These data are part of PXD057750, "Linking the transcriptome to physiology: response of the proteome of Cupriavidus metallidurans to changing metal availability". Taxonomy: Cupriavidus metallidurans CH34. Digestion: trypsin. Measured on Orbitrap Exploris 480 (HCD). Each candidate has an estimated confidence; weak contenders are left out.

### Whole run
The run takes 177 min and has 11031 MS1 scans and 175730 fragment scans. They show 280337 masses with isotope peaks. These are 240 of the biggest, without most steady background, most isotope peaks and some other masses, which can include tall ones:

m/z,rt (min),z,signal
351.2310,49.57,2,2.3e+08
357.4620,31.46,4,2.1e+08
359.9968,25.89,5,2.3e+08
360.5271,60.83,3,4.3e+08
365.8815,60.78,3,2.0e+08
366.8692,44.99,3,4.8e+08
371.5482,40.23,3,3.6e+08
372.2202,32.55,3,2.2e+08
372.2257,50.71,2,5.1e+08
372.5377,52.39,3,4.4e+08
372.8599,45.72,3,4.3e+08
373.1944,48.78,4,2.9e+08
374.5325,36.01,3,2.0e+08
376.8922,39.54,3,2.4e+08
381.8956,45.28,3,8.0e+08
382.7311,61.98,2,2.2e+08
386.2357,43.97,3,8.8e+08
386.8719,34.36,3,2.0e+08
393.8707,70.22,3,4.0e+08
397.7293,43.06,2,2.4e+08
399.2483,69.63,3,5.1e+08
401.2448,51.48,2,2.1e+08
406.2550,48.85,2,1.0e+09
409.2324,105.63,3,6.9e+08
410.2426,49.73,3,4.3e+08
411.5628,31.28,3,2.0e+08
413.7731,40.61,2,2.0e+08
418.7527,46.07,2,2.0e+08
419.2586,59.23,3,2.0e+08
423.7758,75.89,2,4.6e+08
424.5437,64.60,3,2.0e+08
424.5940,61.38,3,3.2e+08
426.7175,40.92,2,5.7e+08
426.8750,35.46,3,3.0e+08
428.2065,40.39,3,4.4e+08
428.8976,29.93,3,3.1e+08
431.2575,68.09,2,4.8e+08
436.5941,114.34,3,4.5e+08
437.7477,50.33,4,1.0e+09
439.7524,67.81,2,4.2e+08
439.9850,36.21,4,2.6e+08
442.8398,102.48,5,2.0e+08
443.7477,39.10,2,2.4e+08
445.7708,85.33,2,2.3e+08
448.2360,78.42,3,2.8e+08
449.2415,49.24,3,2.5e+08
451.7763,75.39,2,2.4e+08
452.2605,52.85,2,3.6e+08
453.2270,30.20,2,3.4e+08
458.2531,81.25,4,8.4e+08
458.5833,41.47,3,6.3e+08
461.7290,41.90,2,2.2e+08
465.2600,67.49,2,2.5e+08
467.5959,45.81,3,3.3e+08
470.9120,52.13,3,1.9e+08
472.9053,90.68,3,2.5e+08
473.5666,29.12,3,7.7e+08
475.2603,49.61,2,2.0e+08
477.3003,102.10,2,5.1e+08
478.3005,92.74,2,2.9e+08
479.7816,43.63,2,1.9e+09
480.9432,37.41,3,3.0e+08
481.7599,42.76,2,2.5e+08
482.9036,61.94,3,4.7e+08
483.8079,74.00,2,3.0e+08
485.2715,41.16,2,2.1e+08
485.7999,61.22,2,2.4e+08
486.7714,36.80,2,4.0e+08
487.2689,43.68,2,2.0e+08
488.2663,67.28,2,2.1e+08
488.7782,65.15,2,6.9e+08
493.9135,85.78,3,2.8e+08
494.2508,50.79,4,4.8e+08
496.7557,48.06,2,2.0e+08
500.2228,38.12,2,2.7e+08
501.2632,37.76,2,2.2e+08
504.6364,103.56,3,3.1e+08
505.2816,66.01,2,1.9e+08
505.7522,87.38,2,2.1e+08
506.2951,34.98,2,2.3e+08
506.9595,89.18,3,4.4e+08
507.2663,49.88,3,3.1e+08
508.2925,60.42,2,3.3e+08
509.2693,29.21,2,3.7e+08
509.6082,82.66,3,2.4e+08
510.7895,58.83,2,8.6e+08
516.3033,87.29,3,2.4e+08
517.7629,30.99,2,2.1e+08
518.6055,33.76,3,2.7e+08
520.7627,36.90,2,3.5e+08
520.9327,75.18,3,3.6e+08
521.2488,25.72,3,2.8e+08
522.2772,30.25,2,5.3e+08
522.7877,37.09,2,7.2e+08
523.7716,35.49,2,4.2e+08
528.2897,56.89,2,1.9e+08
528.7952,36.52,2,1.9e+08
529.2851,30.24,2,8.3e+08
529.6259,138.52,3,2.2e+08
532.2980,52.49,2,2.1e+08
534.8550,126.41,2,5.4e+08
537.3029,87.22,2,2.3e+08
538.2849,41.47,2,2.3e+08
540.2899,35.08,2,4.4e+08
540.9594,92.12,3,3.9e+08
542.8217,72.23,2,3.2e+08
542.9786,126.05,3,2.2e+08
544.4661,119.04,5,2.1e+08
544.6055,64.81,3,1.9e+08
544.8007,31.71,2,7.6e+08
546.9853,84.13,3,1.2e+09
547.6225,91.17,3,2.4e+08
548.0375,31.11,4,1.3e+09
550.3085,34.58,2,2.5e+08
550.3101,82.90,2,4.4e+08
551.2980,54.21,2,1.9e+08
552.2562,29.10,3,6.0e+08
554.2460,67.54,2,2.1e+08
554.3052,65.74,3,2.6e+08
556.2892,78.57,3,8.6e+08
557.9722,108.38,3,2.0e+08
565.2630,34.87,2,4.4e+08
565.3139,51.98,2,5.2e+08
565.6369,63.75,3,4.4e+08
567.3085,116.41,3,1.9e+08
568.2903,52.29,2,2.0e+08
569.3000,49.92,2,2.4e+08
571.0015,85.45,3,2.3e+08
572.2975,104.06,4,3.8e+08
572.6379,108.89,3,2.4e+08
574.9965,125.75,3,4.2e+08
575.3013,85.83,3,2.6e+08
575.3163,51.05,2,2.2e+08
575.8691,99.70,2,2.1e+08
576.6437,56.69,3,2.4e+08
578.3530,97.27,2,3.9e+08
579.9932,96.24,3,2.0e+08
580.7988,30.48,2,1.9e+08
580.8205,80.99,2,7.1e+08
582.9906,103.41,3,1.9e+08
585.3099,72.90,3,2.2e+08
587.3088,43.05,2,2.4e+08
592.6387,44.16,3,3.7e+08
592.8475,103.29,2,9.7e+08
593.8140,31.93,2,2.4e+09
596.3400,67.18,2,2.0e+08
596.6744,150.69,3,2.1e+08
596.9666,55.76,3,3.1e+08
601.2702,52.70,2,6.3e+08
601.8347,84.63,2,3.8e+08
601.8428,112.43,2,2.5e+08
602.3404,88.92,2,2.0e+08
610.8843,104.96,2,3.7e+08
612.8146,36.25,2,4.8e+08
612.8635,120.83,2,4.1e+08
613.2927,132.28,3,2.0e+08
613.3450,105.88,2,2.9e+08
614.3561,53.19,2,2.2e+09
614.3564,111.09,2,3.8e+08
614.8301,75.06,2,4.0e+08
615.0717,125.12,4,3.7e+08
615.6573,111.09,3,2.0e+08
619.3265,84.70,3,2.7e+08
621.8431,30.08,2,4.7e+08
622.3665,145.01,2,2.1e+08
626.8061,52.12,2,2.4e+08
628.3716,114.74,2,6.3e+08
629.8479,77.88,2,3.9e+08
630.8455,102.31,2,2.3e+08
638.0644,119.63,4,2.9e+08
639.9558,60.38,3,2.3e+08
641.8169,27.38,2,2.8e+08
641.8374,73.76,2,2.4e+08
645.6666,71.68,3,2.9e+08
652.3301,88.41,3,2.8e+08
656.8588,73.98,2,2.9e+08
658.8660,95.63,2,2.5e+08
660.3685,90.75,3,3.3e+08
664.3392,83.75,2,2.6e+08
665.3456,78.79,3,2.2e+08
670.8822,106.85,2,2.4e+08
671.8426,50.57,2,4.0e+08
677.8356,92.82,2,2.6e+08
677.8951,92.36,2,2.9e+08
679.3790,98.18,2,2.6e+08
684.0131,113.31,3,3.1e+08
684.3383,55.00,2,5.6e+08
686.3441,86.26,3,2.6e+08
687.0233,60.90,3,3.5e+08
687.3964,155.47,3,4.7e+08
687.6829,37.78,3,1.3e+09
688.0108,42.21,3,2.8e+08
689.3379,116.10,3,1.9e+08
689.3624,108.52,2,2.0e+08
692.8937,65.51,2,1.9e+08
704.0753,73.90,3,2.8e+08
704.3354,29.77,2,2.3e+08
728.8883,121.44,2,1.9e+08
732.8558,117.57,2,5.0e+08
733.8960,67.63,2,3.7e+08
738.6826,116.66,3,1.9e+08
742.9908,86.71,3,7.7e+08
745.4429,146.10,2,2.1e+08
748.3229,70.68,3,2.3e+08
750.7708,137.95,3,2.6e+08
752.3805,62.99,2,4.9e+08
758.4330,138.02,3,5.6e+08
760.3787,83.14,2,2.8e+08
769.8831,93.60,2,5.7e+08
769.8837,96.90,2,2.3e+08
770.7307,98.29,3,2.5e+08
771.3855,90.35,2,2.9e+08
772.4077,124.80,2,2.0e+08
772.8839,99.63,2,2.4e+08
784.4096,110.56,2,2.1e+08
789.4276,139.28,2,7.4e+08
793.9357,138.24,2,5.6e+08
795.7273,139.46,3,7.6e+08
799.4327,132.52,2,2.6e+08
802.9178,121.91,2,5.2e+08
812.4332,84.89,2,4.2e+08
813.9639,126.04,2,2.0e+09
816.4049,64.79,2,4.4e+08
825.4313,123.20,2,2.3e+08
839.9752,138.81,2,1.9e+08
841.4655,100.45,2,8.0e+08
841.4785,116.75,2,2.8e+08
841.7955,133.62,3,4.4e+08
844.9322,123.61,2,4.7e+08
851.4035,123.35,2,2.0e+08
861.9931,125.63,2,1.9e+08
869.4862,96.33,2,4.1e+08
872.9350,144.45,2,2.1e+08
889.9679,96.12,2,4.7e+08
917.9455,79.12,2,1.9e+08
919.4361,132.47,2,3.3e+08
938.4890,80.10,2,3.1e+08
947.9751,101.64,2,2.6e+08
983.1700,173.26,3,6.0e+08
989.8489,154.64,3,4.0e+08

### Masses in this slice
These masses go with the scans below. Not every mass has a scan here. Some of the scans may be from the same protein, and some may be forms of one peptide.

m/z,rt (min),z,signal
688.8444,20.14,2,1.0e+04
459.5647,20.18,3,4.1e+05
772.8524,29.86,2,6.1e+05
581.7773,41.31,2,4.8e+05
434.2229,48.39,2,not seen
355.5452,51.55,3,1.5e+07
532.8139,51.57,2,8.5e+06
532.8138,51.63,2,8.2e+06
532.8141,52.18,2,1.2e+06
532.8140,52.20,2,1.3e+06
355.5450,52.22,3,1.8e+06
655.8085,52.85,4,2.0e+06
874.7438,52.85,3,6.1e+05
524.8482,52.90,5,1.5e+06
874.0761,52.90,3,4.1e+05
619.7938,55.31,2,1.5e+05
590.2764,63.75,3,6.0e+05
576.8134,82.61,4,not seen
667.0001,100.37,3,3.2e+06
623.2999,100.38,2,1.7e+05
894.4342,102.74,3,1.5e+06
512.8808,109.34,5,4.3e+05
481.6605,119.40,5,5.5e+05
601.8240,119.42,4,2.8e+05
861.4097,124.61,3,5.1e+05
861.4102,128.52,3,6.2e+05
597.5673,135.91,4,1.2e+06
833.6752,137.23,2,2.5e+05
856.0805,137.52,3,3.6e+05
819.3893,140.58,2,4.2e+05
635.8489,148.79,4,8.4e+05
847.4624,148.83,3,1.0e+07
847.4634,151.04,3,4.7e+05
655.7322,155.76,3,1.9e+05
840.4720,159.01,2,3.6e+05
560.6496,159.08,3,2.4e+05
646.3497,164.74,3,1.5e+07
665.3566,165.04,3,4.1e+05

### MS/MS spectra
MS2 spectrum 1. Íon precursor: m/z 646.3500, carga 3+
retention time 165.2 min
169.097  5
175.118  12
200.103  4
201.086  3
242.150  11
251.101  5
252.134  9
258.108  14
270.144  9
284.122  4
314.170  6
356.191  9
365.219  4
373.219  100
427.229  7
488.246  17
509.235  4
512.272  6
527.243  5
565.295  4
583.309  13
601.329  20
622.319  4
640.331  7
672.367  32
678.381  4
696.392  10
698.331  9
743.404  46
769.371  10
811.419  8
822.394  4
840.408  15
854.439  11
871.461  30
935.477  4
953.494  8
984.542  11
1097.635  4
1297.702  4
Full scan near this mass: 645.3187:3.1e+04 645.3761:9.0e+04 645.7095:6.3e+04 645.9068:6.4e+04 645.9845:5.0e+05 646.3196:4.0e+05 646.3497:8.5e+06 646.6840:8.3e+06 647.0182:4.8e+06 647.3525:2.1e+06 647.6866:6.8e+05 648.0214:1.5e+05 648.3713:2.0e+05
Sequence: AADPATIEALLQAALDPTR (99%)
Fragment matches:
y1	175.118
y3	373.219
y4	488.246
y5	601.329
y6	672.367
y7	743.404
y8	871.461
y9	984.542
y10	1097.635
y12	1297.702
b3	258.108
b6	527.243
b7	640.331
b8	769.371
b9	840.408
b10	953.494
y3-NH3	356.191
y8-NH3	854.439
y8-H2O(2+)	427.229
b6-H2O	509.235
b7-H2O	622.319
b9-H2O	822.394
b10-H2O	935.477
internal-PA	169.097
internal-QA	200.103
internal-EA	201.086
internal-LQ	242.150
internal-PAT-H2O	252.134
internal-PAT	270.144
internal-ADP	284.122
internal-IEA	314.170
internal-PATIE	512.272
internal-PATIEA	583.309

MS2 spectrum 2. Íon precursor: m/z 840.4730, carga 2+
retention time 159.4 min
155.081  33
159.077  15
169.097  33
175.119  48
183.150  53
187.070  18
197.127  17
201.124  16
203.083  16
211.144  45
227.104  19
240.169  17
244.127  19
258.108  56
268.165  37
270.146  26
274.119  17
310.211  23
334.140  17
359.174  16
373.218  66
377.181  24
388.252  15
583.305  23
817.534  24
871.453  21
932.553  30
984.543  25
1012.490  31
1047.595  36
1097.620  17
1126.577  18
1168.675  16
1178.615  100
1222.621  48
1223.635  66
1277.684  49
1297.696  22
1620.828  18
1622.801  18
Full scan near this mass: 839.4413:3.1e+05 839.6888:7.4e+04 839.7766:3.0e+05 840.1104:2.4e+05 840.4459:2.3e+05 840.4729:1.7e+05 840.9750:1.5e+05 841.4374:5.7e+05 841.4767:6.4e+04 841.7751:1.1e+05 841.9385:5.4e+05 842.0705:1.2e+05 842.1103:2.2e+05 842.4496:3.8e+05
Against scan 1, this peptide measures about 257.10 Da lighter. Recurring here: that scan's y1, y3, y8, y9, y10 and y12. Moved by the same mass: that scan's b6 to 270.146 (b3 here), b9 to 583.305 (b6 here).
Sequence: PATIEALLQAALDPTR (99%)
Fragment matches:
y1	175.119
y3	373.218
y8	871.453
y9	984.543
y10	1097.620
y11	1168.675
y12	1297.696
b2	169.097
b3	270.146
b6	583.305

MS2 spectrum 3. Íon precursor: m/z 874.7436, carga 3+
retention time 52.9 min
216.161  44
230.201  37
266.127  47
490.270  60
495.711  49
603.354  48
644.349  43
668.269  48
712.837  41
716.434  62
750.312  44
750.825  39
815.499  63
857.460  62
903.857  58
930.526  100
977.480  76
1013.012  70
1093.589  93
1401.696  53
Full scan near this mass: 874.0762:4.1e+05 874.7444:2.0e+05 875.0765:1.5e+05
Sequence: DDSAAHAGHAGAASGGGHYDVLIVSER isolated at M+2 (90%)
Fragment matches:
y4	490.270
y5	603.354
y6	716.434
y7	815.499
y8	930.526
y9	1093.589
y11(2+)	644.349
y13	1401.696
b7	668.269
b11(2+)	495.711
internal-HAG	266.127

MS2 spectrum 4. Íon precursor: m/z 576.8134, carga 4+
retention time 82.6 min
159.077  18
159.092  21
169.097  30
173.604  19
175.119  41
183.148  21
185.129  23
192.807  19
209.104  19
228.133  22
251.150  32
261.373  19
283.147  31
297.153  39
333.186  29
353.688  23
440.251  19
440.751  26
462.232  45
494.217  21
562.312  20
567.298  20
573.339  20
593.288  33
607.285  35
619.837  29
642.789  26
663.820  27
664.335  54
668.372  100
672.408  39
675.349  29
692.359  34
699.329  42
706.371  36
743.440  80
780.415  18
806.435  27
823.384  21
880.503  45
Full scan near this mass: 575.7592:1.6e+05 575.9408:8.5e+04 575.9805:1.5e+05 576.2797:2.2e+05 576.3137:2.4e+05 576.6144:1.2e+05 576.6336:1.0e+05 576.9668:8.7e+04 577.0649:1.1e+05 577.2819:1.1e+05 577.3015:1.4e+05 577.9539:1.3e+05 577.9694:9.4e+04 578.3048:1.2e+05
Sequence: LPAGHMVVYPASSLHAVTPVTR isolated at M+1 (90%)
Fragment matches:
y1	175.119
y5	573.339
y6	672.408
y7	743.440
y8	880.503
y8(2+)	440.751
y12(2+)	619.837
y13(2+)	668.372
b7	706.371
b7(2+)	353.688
y4-NH3(2+)	228.133
a2	183.148
internal-PAGHM	494.217
internal-PAGHMV	593.288

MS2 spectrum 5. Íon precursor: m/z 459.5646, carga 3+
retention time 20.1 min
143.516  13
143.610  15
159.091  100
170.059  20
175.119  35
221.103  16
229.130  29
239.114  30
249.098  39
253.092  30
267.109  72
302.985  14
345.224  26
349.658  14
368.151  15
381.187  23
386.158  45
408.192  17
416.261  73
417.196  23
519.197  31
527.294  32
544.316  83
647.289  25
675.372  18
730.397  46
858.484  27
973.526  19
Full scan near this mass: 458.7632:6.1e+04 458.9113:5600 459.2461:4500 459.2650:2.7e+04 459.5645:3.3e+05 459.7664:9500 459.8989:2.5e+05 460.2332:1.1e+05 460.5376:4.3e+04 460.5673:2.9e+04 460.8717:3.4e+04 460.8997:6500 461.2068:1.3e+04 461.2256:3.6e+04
Sequence: HEHDKWQAVAR (99%)
Fragment matches:
y1	175.119
y3	345.224
y4	416.261
y5	544.316
y6	730.397
y7	858.484
y8	973.526
b2	267.109
b4	519.197
b5	647.289
b6(2+)	417.196
y2-NH3	229.130
y5-NH3	527.294
b2-H2O	249.098
b3-H2O	386.158
a2	239.114
internal-HD	253.092
internal-HDK	381.187
W immonium	159.091

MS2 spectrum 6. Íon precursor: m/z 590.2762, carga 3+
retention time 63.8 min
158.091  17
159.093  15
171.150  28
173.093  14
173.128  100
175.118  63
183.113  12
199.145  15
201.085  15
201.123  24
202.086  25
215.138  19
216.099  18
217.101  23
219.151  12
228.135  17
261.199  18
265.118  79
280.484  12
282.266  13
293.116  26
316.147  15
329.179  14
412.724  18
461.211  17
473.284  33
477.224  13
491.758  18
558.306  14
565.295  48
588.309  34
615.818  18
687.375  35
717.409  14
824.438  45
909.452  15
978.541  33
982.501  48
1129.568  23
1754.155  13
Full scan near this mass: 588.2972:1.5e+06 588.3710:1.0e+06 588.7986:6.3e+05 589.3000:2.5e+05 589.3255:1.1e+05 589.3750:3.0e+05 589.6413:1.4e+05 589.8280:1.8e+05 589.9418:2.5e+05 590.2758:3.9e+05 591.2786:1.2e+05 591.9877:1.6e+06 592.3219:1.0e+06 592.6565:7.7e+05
Sequence: YEGGMTFGTHVDNAIR isolated at M+1 (99%)
Fragment matches:
y1	175.118
y4	473.284
y5	588.309
y6	687.375
y7	824.438
y7(2+)	412.724
y9	982.501
y9(2+)	491.758
y10	1129.568
y10(2+)	565.295
y11(2+)	615.818
b2	293.116
y1-NH3	158.091
a2	265.118

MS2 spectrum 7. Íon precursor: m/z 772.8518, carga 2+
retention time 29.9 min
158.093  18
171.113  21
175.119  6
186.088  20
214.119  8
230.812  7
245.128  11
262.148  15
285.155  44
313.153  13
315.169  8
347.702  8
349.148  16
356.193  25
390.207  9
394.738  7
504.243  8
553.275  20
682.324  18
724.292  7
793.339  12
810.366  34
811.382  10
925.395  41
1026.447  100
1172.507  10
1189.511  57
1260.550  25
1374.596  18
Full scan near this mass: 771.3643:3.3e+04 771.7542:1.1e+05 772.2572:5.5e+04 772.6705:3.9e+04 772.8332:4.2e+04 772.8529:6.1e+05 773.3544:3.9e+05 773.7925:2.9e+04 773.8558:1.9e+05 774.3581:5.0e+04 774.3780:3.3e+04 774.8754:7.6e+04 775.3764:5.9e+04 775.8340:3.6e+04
Sequence: AVNAYTDQEYQSR (99%)
Fragment matches:
y1	175.119
y2	262.148
y3	390.207
y4	553.275
y5	682.324
y6	810.366
y7	925.395
y8	1026.447
y9	1189.511
y10	1260.550
y11	1374.596
b2	171.113
b3	285.155
b4	356.193
y1-NH3	158.093
y2-NH3	245.128
y6-NH3	793.339
y9-NH3	1172.507
internal-NA	186.088
internal-VN	214.119
internal-NAY	349.148

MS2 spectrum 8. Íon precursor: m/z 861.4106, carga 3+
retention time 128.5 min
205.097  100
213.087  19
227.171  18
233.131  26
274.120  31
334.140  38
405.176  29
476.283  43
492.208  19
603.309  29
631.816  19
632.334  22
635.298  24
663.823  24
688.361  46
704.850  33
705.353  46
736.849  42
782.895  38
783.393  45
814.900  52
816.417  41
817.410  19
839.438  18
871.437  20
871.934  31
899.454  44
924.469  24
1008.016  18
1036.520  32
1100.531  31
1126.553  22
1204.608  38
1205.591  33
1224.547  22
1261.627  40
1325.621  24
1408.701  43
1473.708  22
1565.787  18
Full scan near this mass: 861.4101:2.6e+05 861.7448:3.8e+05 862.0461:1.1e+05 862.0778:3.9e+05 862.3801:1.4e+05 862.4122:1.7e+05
Sequence: GFEAYSWIGVFGPAHM[Oxidation]QPDTVTR (99%)
Fragment matches:
y4	476.283
y6	688.361
y7	816.417
y12	1325.621
y13(2+)	736.849
y15(2+)	814.900
y16(2+)	871.437
b2	205.097
b3	334.140
b4	405.176
y8-CH4SO	899.454
y9-CH4SO	1036.520
y11-CH4SO	1204.608
y12-CH4SO	1261.627
y13-CH4SO	1408.701
y13-CH4SO(2+)	704.850
y15-CH4SO(2+)	782.895
y16-CH4SO(2+)	839.438
y13-CH4SO(2+) isotope	705.353
y15-CH4SO(2+) isotope	783.393
y16(2+) isotope	871.934

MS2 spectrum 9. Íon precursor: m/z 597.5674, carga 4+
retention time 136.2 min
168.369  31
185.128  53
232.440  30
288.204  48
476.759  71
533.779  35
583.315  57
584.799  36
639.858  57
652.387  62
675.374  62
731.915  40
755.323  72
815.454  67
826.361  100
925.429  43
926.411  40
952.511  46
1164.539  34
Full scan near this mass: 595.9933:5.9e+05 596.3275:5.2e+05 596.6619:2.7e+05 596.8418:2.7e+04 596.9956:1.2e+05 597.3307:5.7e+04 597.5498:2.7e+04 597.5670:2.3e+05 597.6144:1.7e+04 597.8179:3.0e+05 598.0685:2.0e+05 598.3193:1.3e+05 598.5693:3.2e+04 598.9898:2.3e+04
Sequence: [Gln->pyro-Glu]-QLGDDKDAVLALVNHYHNLLR (99%)
Fragment matches:
y2	288.204
y5	652.387
y6	815.454
y7	952.511
y7(2+)	476.759
y8(2+)	533.779
y9(2+)	583.315
y10(2+)	639.858
y11(2+)	675.374
y12(2+)	731.915
b7	755.323
b8	826.361
b9	925.429
internal-LA	185.128

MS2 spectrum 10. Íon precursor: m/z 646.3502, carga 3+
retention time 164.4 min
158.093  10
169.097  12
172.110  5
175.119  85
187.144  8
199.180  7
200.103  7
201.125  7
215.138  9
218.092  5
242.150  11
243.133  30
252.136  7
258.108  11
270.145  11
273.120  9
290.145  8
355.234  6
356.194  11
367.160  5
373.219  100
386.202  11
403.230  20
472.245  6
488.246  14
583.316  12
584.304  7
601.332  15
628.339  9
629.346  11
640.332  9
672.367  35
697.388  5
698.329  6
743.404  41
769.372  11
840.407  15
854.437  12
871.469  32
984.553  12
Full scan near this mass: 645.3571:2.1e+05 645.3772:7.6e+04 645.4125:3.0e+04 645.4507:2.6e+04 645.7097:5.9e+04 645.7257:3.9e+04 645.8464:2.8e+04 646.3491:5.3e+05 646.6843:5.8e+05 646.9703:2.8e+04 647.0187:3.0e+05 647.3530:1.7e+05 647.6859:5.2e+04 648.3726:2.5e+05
Same precursor as scan 1. The peaks in common include scan 1's y1, y3, y4, y5, y6, y7, y8 and y9.
Sequence: AADPATIEALLQAALDPTR (99%)
Fragment matches:
y1	175.119
y3	373.219
y4	488.246
y5	601.332
y6	672.367
y7	743.404
y8	871.469
y9	984.553
b3	258.108
b7	640.332
b8	769.372
b9	840.407
y1-NH3	158.093
y3-NH3	356.194
y5-H2O	583.316
y5-NH3	584.304
y8-NH3	854.437
y13-NH3(2+)	697.388
internal-PA	169.097
internal-QA-CO	172.110
internal-TI-CO	187.144
internal-QA	200.103
internal-TI	215.138
internal-LQ	242.150
internal-IE	243.133
internal-PAT-H2O	252.136
internal-PAT	270.145
internal-LLQ	355.234

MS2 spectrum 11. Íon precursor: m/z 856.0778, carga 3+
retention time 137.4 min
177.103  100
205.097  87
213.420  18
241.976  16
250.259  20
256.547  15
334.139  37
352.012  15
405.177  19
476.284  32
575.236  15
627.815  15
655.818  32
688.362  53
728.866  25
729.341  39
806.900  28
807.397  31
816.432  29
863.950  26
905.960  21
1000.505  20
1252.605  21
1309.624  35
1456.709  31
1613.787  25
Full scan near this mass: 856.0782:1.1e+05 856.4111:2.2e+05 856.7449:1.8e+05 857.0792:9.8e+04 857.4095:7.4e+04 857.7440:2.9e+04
Relative to scan 8, this peptide measures about 16.00 Da lighter. The peaks in common include that scan's b2, b3, b4, y4, y6 and y7. Moved by the same mass, divided by the ion's charge: scan 8's y12 to 1309.624, y13(2+) to 728.866, y15(2+) to 806.900.
Sequence: GFEAYSWIGVFGPAHMQPDTVTR (90%)
Fragment matches:
y4	476.284
y6	688.362
y7	816.432
y11	1252.605
y12	1309.624
y13	1456.709
y13(2+)	728.866
y15(2+)	806.900
b2	205.097
b3	334.139
b4	405.177
a2	177.103
y15(2+) isotope	807.397

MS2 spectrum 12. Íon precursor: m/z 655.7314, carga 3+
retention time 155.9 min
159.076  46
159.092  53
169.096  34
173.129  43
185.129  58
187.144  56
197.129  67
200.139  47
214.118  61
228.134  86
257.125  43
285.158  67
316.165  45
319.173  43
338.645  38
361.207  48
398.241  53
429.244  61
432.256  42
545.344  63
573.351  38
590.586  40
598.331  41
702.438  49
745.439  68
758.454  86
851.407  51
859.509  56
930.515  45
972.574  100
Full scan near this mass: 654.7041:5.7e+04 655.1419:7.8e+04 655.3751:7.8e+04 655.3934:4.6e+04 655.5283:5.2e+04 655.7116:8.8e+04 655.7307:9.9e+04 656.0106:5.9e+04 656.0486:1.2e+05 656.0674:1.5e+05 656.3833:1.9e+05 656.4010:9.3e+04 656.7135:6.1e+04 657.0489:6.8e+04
Sequence: AAIAAIVLVGGVATGGVLLSGR (90%)
Fragment matches:
y3	319.173
y4	432.256
y5	545.344
y8	758.454
y9	859.509
b5	398.241
internal-VGG	214.118
internal-GVA	228.134
internal-GGVA	285.158

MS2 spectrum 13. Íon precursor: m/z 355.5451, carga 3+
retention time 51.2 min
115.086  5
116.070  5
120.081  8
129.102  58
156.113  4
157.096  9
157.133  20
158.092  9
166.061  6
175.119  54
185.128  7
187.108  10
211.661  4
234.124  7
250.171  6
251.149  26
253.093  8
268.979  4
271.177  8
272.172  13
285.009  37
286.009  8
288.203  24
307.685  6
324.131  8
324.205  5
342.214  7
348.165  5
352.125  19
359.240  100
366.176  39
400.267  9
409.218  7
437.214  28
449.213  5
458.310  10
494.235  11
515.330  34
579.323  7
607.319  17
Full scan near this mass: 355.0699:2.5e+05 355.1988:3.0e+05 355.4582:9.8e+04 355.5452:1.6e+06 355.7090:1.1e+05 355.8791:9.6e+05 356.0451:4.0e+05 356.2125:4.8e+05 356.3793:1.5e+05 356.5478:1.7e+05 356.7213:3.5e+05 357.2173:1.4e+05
Sequence: LHDALGVAIR (99%)
Fragment matches:
y1	175.119
y2	288.203
y3	359.240
y4	458.310
y5	515.330
b2	251.149
b3	366.176
b4	437.214
b6	607.319
y1-NH3	158.092
y2-NH3	271.177
y3-NH3	342.214
b3-H2O	348.165
a4	409.218
a6	579.323
internal-GV-CO	129.102
internal-GV	157.096
internal-AL-CO	157.133
internal-AL	185.128
internal-HD	253.093
internal-HDA	324.131

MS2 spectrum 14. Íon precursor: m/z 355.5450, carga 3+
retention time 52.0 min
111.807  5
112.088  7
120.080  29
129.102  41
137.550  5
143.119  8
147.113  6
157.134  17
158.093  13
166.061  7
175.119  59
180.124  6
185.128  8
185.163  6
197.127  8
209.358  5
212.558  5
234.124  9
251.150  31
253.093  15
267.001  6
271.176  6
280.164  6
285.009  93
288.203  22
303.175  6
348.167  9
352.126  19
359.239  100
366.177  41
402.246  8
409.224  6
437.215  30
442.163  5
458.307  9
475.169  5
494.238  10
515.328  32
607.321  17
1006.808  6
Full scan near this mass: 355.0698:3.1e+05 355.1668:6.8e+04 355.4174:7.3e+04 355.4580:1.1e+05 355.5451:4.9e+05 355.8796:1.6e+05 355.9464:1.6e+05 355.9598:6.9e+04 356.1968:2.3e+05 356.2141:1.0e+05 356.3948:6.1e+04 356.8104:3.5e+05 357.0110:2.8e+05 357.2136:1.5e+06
The same precursor as scan 13. Recurring here: scan 13's b3, b4, b6, y1, y2, y3, y4 and y5.
Sequence: LHDALGVAIR (99%)
Fragment matches:
y1	175.119
y2	288.203
y3	359.239
y3(2+)	180.124
y4	458.307
y5	515.328
b2	251.150
b3	366.177
b4	437.215
b6	607.321
y1-NH3	158.093
y2-NH3	271.176
b3-H2O	348.167
internal-AL-CO	157.134
internal-AL	185.128
internal-HD	253.093
R-NH3 immonium	112.088

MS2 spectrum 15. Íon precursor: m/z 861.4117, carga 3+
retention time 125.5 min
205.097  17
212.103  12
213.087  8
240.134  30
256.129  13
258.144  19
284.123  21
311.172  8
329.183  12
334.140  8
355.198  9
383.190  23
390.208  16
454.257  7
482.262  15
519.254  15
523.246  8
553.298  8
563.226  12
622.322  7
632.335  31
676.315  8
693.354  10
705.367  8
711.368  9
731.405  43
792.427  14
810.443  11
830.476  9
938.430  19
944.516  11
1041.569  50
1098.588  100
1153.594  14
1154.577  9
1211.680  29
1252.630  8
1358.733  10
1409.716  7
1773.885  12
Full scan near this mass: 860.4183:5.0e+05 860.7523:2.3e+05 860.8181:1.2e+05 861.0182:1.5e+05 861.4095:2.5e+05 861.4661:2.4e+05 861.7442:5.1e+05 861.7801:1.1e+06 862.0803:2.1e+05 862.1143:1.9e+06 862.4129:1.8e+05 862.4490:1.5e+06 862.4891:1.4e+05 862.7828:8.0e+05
Sequence: GFEAYSWIGVFGPAHM[Oxidation]QPDTVTR (45%); alternatively PFVNMWM[Oxidation]HNGFVRVNDEKMSK (10%); alternatively another sequence or form (45%)
Fragment matches (best match):
b2	205.097
b3	334.140
Further peaks fit a co-eluting peptide: ASVAPDAVVPASC[Carbamidomethyl]FIGPNVVIESGAR (3+, m/z 861.78): b3 258.144, b4 329.183, y4 390.208, y5 519.254, y6 632.335, b8 711.368, y7 731.405, y8 830.476, y9 944.516, y10 1041.569, y11 1098.588, y12 1211.680, y17 1773.885

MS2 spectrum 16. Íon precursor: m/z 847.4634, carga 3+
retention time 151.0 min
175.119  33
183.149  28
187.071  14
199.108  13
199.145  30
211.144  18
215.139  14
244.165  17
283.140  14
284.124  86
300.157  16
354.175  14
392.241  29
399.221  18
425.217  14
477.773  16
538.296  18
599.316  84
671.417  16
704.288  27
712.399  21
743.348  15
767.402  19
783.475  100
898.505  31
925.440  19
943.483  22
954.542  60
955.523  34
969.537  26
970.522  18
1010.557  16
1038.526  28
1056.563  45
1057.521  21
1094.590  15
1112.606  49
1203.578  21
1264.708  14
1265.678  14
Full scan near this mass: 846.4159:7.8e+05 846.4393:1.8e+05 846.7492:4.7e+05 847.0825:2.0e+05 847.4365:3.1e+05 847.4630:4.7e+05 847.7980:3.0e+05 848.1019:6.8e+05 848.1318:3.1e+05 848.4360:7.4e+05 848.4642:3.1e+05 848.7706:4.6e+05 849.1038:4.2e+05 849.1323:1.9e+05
Sequence: VVEALTAQGFEIAVGTPADLGNLVR (90%)
Fragment matches:
y1	175.119
y6	671.417
y9	954.542
y9(2+)	477.773
y11	1112.606
b2	199.145
b4	399.221
y11-H2O	1094.590
y13-H2O	1264.708
y13-NH3	1265.678
y19-H2O(2+)	955.523
internal-PAD	284.124
internal-VEA	300.157

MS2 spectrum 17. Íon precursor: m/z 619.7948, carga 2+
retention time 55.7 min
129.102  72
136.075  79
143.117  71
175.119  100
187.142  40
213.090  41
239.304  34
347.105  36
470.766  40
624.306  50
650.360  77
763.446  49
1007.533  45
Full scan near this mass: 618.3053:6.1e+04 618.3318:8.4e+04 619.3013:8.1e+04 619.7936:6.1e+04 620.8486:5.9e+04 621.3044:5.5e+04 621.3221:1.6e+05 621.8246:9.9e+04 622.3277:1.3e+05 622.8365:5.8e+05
Sequence: AC[Carbamidomethyl]DELFVTQR (99%)
Fragment matches:
y1	175.119
y5	650.360
y6	763.446
y8	1007.533
b3	347.105

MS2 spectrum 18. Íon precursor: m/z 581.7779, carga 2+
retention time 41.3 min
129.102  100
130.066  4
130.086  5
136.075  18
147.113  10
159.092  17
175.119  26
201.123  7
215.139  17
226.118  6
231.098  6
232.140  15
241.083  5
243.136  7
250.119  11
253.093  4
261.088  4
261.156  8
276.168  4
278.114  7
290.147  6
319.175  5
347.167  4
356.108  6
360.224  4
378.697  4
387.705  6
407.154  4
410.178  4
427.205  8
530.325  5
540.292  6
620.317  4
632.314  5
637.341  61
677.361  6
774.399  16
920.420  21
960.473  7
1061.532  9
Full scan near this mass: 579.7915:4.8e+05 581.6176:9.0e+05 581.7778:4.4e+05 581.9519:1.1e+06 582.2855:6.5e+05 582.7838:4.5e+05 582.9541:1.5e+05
Sequence: LESSNWVDGR (99%)
Fragment matches:
y1	175.119
y2	232.140
y3	347.167
y5	632.314
y8	920.420
b2	243.136
a2	215.139
W immonium	159.092
Further peaks fit a co-eluting peptide: FKNYETWHPLHDR (3+, m/z 581.62): b2 276.168, y2 290.147, y3 427.205, y5 637.341, y6 774.399, y7 960.473, y8 1061.532

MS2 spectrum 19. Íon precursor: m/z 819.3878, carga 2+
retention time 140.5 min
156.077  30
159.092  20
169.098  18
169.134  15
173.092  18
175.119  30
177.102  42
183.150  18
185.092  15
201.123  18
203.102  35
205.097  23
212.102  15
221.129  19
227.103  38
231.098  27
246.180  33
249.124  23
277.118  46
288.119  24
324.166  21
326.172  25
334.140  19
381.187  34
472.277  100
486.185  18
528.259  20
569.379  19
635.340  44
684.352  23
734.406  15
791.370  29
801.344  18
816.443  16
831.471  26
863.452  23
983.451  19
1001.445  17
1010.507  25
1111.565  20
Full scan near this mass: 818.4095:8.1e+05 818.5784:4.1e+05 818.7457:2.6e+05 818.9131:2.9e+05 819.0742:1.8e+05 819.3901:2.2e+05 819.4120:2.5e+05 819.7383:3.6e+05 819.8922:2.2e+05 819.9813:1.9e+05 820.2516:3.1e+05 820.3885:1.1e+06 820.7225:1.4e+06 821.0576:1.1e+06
Relative to scan 11, the neutral mass is about 928.45 Da lighter. Shared peaks include scan 11's b2 and b3. Shifted by that mass: scan 11's y13 to 528.259 (y5 here).
Sequence: GFEAYSWIGVFGPAH (99%)
Fragment matches:
y1	156.077
y3	324.166
y4	381.187
y5	528.259
y7	684.352
b2	205.097
b3	334.140
a2	177.102
W immonium	159.092

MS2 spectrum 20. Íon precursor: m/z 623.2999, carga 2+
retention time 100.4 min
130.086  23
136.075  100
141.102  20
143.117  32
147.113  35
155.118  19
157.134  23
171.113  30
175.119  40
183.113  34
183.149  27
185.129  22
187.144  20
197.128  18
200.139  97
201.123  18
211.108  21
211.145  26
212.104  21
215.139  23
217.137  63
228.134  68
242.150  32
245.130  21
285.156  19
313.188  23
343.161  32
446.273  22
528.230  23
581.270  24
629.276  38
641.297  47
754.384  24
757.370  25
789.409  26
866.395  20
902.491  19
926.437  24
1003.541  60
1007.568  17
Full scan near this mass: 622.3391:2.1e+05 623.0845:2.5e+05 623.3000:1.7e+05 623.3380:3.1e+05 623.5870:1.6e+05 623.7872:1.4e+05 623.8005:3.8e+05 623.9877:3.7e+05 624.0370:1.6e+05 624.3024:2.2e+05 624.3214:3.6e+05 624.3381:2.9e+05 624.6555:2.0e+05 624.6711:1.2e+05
Sequence: no peptide assigned

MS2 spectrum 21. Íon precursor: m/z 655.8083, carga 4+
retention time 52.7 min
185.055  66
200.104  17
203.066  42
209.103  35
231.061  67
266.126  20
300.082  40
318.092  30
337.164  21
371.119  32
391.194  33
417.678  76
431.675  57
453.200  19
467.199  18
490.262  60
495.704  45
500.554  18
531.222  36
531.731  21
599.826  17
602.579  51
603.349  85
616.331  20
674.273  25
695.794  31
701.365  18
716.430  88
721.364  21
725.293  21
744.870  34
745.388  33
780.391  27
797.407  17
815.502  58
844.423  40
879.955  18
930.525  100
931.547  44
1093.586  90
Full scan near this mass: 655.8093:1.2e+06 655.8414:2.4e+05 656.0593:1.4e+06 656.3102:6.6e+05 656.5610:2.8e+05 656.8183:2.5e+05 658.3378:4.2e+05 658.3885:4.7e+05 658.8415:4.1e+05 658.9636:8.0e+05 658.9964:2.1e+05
Sequence: DDSAAHAGHAGAASGGGHYDVLIVSER (99%)
Fragment matches:
y3	391.194
y4	490.262
y5	603.349
y6	716.430
y7	815.502
y8	930.525
y9	1093.586
y13(2+)	701.365
y14(2+)	744.870
y15(2+)	780.391
y17(2+)	844.423
y18(2+)	879.955
b2	231.061
b3	318.092
b8	725.293
b9(2+)	431.675
b10(2+)	467.199
b11(2+)	495.704
b12(2+)	531.222
b17(2+)	695.794
b20(3+)	602.579
b3-H2O	300.082
b4-H2O	371.119
a2	203.066
internal-AGA	200.104
internal-AH	209.103
internal-HAG	266.126
internal-AHAG	337.164

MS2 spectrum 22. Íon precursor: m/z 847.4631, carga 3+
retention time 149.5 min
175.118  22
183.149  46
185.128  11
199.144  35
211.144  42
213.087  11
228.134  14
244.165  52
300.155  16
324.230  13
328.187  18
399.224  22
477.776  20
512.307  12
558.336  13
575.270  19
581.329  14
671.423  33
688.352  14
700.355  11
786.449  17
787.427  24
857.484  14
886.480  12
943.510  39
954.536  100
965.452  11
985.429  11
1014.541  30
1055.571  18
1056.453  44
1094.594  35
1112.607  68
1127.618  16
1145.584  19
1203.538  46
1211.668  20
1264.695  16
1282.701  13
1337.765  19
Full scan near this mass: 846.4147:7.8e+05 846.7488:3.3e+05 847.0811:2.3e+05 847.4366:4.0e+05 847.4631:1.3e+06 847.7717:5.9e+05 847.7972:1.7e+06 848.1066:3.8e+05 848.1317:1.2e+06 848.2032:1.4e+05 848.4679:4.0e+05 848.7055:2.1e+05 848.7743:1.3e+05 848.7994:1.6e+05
Same precursor as scan 16, but 2 min earlier. Recurring here: scan 16's b2, b4, y1, y6, y9, y9(2+) and y11.
Sequence: VVEALTAQGFEIAVGTPADLGNLVR (99%)
Fragment matches:
y1	175.118
y5	558.336
y6	671.423
y7	786.449
y8	857.484
y9	954.536
y9(2+)	477.776
y10	1055.571
y11	1112.607
y12	1211.668
y13	1282.701
b2	199.144
b3	328.187
b4	399.224
b5	512.307
b11	1145.584
y11-H2O	1094.594
y13-H2O	1264.695
internal-AL	185.128
internal-NL	228.134
internal-VEA	300.155

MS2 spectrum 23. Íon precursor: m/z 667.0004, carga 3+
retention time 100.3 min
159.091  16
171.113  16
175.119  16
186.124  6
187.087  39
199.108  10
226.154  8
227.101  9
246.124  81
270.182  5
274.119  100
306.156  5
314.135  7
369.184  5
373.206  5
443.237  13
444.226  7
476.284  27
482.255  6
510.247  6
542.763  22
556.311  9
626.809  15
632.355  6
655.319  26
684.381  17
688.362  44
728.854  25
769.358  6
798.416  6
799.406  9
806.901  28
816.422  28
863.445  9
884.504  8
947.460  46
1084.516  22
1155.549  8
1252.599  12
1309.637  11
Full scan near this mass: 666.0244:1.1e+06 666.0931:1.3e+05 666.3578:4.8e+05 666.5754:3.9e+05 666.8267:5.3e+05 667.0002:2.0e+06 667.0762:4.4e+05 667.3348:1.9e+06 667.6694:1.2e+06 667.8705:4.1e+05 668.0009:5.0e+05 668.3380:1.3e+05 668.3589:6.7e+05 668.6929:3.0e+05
Compared with scan 11, the neutral mass is about 567.23 Da lighter. Shared peaks include that scan's y4, y6, y7, y11, y12, y13(2+) and y15(2+).
Sequence: SWIGVFGPAHMQPDTVTR (99%)
Fragment matches:
y1	175.119
y4	476.284
y6	688.362
y7	816.422
y8	947.460
y9	1084.516
y9(2+)	542.763
y10	1155.549
y11	1252.599
y11(2+)	626.809
y12	1309.637
y12(2+)	655.319
y13(2+)	728.854
y15(2+)	806.901
y16(2+)	863.445
b2	274.119
b4	444.226
y7-H2O	798.416
a2	246.124
internal-IG	171.113
internal-IGV	270.182
internal-PAH	306.156
internal-PDT	314.135
W immonium	159.091

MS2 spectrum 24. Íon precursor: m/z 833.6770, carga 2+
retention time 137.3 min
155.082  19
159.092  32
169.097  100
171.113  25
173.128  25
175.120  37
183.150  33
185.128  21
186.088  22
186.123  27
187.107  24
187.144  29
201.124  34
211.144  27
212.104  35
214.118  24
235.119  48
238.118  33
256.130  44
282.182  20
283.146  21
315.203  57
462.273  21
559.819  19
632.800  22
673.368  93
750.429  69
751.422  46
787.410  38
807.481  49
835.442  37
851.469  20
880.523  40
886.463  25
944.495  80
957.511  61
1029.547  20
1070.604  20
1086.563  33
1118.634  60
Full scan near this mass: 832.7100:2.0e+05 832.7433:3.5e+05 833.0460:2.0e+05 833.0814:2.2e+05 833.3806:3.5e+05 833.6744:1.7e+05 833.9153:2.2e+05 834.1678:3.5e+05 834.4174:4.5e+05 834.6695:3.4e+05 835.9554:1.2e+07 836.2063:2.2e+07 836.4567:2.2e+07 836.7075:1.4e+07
Sequence: unassigned

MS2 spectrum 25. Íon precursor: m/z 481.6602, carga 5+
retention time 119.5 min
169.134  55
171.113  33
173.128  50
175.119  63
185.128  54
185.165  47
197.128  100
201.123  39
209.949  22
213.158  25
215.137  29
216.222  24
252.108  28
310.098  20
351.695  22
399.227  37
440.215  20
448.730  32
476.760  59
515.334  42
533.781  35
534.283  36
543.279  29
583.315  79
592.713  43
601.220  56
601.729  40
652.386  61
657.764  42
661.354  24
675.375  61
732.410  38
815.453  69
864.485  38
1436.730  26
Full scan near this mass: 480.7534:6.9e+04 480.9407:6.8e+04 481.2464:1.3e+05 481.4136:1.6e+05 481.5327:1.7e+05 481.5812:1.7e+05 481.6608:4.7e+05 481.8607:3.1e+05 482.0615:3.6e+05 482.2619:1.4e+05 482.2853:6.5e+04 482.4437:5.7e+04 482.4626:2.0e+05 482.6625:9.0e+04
Relative to scan 9, the neutral mass is about 17.02 Da heavier. Recurring here: that scan's y5, y6, y7(2+), y8(2+), y9(2+) and y11(2+).
Sequence: QLGDDKDAVLALVNHYHNLLR (90%)
Fragment matches:
y1	175.119
y4	515.334
y5	652.386
y6	815.453
y7(2+)	476.760
y8(2+)	533.781
y9(2+)	583.315
y11(2+)	675.375
b13-NH3(2+)	661.354
internal-DAVL	399.227
y8(2+) isotope	534.283

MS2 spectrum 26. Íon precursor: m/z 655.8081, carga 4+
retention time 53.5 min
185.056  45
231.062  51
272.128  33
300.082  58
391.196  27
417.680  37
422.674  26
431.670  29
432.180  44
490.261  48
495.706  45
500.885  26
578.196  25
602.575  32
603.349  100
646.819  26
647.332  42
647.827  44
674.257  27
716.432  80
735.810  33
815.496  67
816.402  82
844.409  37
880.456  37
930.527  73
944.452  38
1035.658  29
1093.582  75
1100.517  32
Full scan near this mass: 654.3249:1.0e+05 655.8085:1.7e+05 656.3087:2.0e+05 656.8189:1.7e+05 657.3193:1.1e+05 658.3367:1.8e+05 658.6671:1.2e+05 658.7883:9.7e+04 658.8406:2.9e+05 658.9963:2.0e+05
Same precursor as scan 21. The peaks in common include that scan's y3, y4, y5, y6, y7, y8, y9 and y17(2+).
Sequence: DDSAAHAGHAGAASGGGHYDVLIVSER (90%)
Fragment matches:
y3	391.196
y4	490.261
y5	603.349
y6	716.432
y7	815.496
y8	930.527
y9	1093.582
y17(2+)	844.409
b2	231.062
b9(2+)	431.670
b11(2+)	495.706
b20(3+)	602.575
b3-H2O	300.082
b9-H2O(2+)	422.674

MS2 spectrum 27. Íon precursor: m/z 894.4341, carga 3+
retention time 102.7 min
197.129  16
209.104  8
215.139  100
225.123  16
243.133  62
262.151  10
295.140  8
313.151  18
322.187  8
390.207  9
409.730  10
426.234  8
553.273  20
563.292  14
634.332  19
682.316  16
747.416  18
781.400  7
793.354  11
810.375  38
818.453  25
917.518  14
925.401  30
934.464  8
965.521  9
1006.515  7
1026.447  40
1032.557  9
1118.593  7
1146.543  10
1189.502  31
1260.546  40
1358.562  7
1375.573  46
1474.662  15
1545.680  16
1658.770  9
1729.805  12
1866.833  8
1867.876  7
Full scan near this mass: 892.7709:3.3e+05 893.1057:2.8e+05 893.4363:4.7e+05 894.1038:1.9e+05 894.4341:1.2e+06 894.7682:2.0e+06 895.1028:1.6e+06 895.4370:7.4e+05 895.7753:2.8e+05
Against scan 7, the neutral mass is about 1136.59 Da heavier. Recurring here: that scan's y2, y4, y5, y6, y7, y8, y9 and y10.
Sequence: ELFPSQIHALAVN[Deamidated]AYTDQEYQSR (99%)
Fragment matches:
y2	262.151
y4	553.273
y5	682.316
y6	810.375
y7	925.401
y8	1026.447
y9	1189.502
y10	1260.546
y11	1375.573
y13	1545.680
y14	1658.770
y15	1729.805
b2	243.133
b3	390.207
b20(2+)	1146.543
y6-NH3	793.354
y11-NH3	1358.562
b2-H2O	225.123
b10-H2O	1118.593
a2	215.139
internal-HA	209.104
internal-PSQ-H2O	295.140
internal-PSQ	313.151
internal-IHA	322.187
internal-PSQI	426.234
internal-PSQIH	563.292
internal-PSQIHA	634.332

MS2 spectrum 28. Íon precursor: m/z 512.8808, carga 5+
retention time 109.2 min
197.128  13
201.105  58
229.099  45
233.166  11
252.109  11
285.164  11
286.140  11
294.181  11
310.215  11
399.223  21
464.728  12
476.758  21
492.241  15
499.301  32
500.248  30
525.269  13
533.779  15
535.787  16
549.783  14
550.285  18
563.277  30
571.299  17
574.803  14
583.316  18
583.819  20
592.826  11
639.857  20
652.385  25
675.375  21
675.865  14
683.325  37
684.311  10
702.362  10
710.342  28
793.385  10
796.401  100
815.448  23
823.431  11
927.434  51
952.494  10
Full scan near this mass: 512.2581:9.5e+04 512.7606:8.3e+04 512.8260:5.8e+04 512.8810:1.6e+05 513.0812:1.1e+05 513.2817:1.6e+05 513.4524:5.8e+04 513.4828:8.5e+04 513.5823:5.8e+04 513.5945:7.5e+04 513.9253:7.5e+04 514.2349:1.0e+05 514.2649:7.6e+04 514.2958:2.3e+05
Relative to scan 25, this peptide measures about 156.10 Da heavier. The peaks in common include that scan's y5, y6, y7(2+), y8(2+), y9(2+) and y11(2+).
Sequence: RQLGDDKDAVLALVNHYHNLLR (99%)
Fragment matches:
y5	652.385
y6	815.448
y7	952.494
y7(2+)	476.758
y8(2+)	533.779
y9(2+)	583.316
y10(2+)	639.857
y11(2+)	675.375
b2	285.164
b8(2+)	464.728
b9(2+)	500.248
b10(2+)	549.783
y8-NH3(2+)	525.269
y9-NH3(2+)	574.803
b7-NH3	796.401
internal-LGD	286.140
internal-DAVL	399.223
b10(2+) isotope	550.285
y9(2+) isotope	583.819

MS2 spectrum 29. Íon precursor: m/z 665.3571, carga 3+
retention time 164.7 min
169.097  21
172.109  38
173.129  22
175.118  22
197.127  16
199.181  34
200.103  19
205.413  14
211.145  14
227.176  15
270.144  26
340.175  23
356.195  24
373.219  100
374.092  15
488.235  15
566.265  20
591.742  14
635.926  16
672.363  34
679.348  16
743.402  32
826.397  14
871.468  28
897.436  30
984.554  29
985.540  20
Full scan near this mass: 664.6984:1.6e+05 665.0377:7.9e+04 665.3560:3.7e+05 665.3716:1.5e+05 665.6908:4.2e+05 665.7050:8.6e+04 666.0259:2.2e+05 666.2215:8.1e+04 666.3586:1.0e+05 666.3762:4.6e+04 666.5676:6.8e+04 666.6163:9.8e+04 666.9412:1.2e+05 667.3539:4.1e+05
Against scan 10, this peptide measures about 57.02 Da heavier. Shared peaks include scan 10's y1, y3, y6, y7, y8 and y9. Moved by the same mass: that scan's b8 to 826.397, b9 to 897.436.
Sequence: [Carbamidomethyl]-AADPATIEALLQAALDPTR (65%); alternatively another sequence or form (35%)
Fragment matches:
y1	175.118
y3	373.219
y6	672.363
y7	743.402
y8	871.468
y9	984.554
b2	200.103
b8	826.397
b9	897.436
y3-NH3	356.195
b6-H2O	566.265
b7-H2O	679.348
a2	172.109
internal-PA	169.097
internal-LL-CO	199.181
internal-LL	227.176
internal-PAT	270.144

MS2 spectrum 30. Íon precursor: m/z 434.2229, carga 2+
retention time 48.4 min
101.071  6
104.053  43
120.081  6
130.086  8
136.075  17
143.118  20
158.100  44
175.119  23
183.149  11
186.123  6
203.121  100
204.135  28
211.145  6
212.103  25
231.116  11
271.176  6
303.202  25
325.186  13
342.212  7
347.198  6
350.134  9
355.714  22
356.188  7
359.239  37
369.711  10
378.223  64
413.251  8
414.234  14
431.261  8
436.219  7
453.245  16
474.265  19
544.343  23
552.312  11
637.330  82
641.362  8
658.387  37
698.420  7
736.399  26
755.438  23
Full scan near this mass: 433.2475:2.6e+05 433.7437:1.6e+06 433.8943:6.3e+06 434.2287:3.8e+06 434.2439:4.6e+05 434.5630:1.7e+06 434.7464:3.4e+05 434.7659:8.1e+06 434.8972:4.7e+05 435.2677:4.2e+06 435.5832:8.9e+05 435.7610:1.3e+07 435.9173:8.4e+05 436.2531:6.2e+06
Sequence: MVYDALR (99%)
Fragment matches:
y1	175.119
y3	359.239
y4	474.265
y5	637.330
y6	736.399
b2	231.116
y2-NH3	271.176
y3-NH3	342.212
a2	203.121
internal-YDA	350.134
M immonium	104.053
Y immonium	136.075

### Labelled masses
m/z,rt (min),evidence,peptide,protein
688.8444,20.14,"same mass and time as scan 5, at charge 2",HEHDKWQAVAR,bug
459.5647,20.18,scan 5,HEHDKWQAVAR,bug
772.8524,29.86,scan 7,AVNAYTDQEYQSR,bolA
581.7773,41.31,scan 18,LESSNWVDGR,Rmet_0838
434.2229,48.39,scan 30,MVYDALR,bolA
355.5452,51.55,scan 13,LHDALGVAIR,bug
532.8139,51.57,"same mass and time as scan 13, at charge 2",LHDALGVAIR,bug
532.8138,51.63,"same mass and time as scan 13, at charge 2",LHDALGVAIR,bug
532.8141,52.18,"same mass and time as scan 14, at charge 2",LHDALGVAIR,bug
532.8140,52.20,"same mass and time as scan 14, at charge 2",LHDALGVAIR,bug
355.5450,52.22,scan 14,LHDALGVAIR,bug
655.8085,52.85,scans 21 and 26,DDSAAHAGHAGAASGGGHYDVLIVSER,bolA
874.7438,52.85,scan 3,DDSAAHAGHAGAASGGGHYDVLIVSER isolated at M+2,bolA
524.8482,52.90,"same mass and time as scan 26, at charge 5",DDSAAHAGHAGAASGGGHYDVLIVSER,bolA
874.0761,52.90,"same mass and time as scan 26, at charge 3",DDSAAHAGHAGAASGGGHYDVLIVSER,bolA
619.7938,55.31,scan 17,AC[Carbamidomethyl]DELFVTQR,xerD
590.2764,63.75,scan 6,YEGGMTFGTHVDNAIR isolated at M+1,Rmet_0838
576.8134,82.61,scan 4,LPAGHMVVYPASSLHAVTPVTR isolated at M+1,Rmet_0838
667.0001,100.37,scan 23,SWIGVFGPAHMQPDTVTR,bug
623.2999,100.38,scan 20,unassigned,-
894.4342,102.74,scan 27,ELFPSQIHALAVN[Deamidated]AYTDQEYQSR,bolA
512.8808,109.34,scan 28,RQLGDDKDAVLALVNHYHNLLR,Rmet_0838
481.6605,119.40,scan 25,QLGDDKDAVLALVNHYHNLLR,Rmet_0838
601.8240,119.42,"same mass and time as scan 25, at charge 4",QLGDDKDAVLALVNHYHNLLR,Rmet_0838
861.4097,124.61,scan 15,GFEAYSWIGVFGPAHM[Oxidation]QPDTVTR (only a guess),"bug, if the peptide is right"
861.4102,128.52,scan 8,GFEAYSWIGVFGPAHM[Oxidation]QPDTVTR,bug
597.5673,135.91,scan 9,[Gln->pyro-Glu]-QLGDDKDAVLALVNHYHNLLR,Rmet_0838
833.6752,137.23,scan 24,unassigned,-
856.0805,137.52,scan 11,GFEAYSWIGVFGPAHMQPDTVTR,bug
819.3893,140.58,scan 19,GFEAYSWIGVFGPAH,bug
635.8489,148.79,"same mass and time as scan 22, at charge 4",VVEALTAQGFEIAVGTPADLGNLVR,bug
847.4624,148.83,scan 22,VVEALTAQGFEIAVGTPADLGNLVR,bug
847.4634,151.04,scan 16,VVEALTAQGFEIAVGTPADLGNLVR,bug
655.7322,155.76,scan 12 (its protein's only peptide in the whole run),AAIAAIVLVGGVATGGVLLSGR,czcB (rests on one peptide)
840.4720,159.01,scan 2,PATIEALLQAALDPTR,bolA
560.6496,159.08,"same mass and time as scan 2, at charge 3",PATIEALLQAALDPTR,bolA
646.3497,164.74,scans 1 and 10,AADPATIEALLQAALDPTR,bolA
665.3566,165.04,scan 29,[Carbamidomethyl]-AADPATIEALLQAALDPTR (uncertain),"bolA, if the peptide is right"

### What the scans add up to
- Scans 1, 2, 3, 7, 10, 21, 26, 27 and 30: 6 peptides of Regulator of penicillin binding proteins and beta lactamase transcription (Morphogene) (bolA, Q1LM80). These scans cover residues 2-20, 25-51 and 63-92 of its 104 residues. Scan 29 may belong here too.
- Scans 4, 6, 9, 18, 25 and 28: 5 peptides of PKHD-type hydroxylase Rmet_0838 (Rmet_0838, Q1LQ52). These scans cover residues 21-30, 87-102, 146-167 and 202-223 of its 228 residues.
- Scans 5, 8, 11, 13, 14, 16, 19, 22 and 23: 6 peptides of Extra-cytoplasmic Solute Receptor (bug, Q1LJB2). These scans cover residues 256-288 and 292-327 of its 334 residues. Scan 15 may belong here too.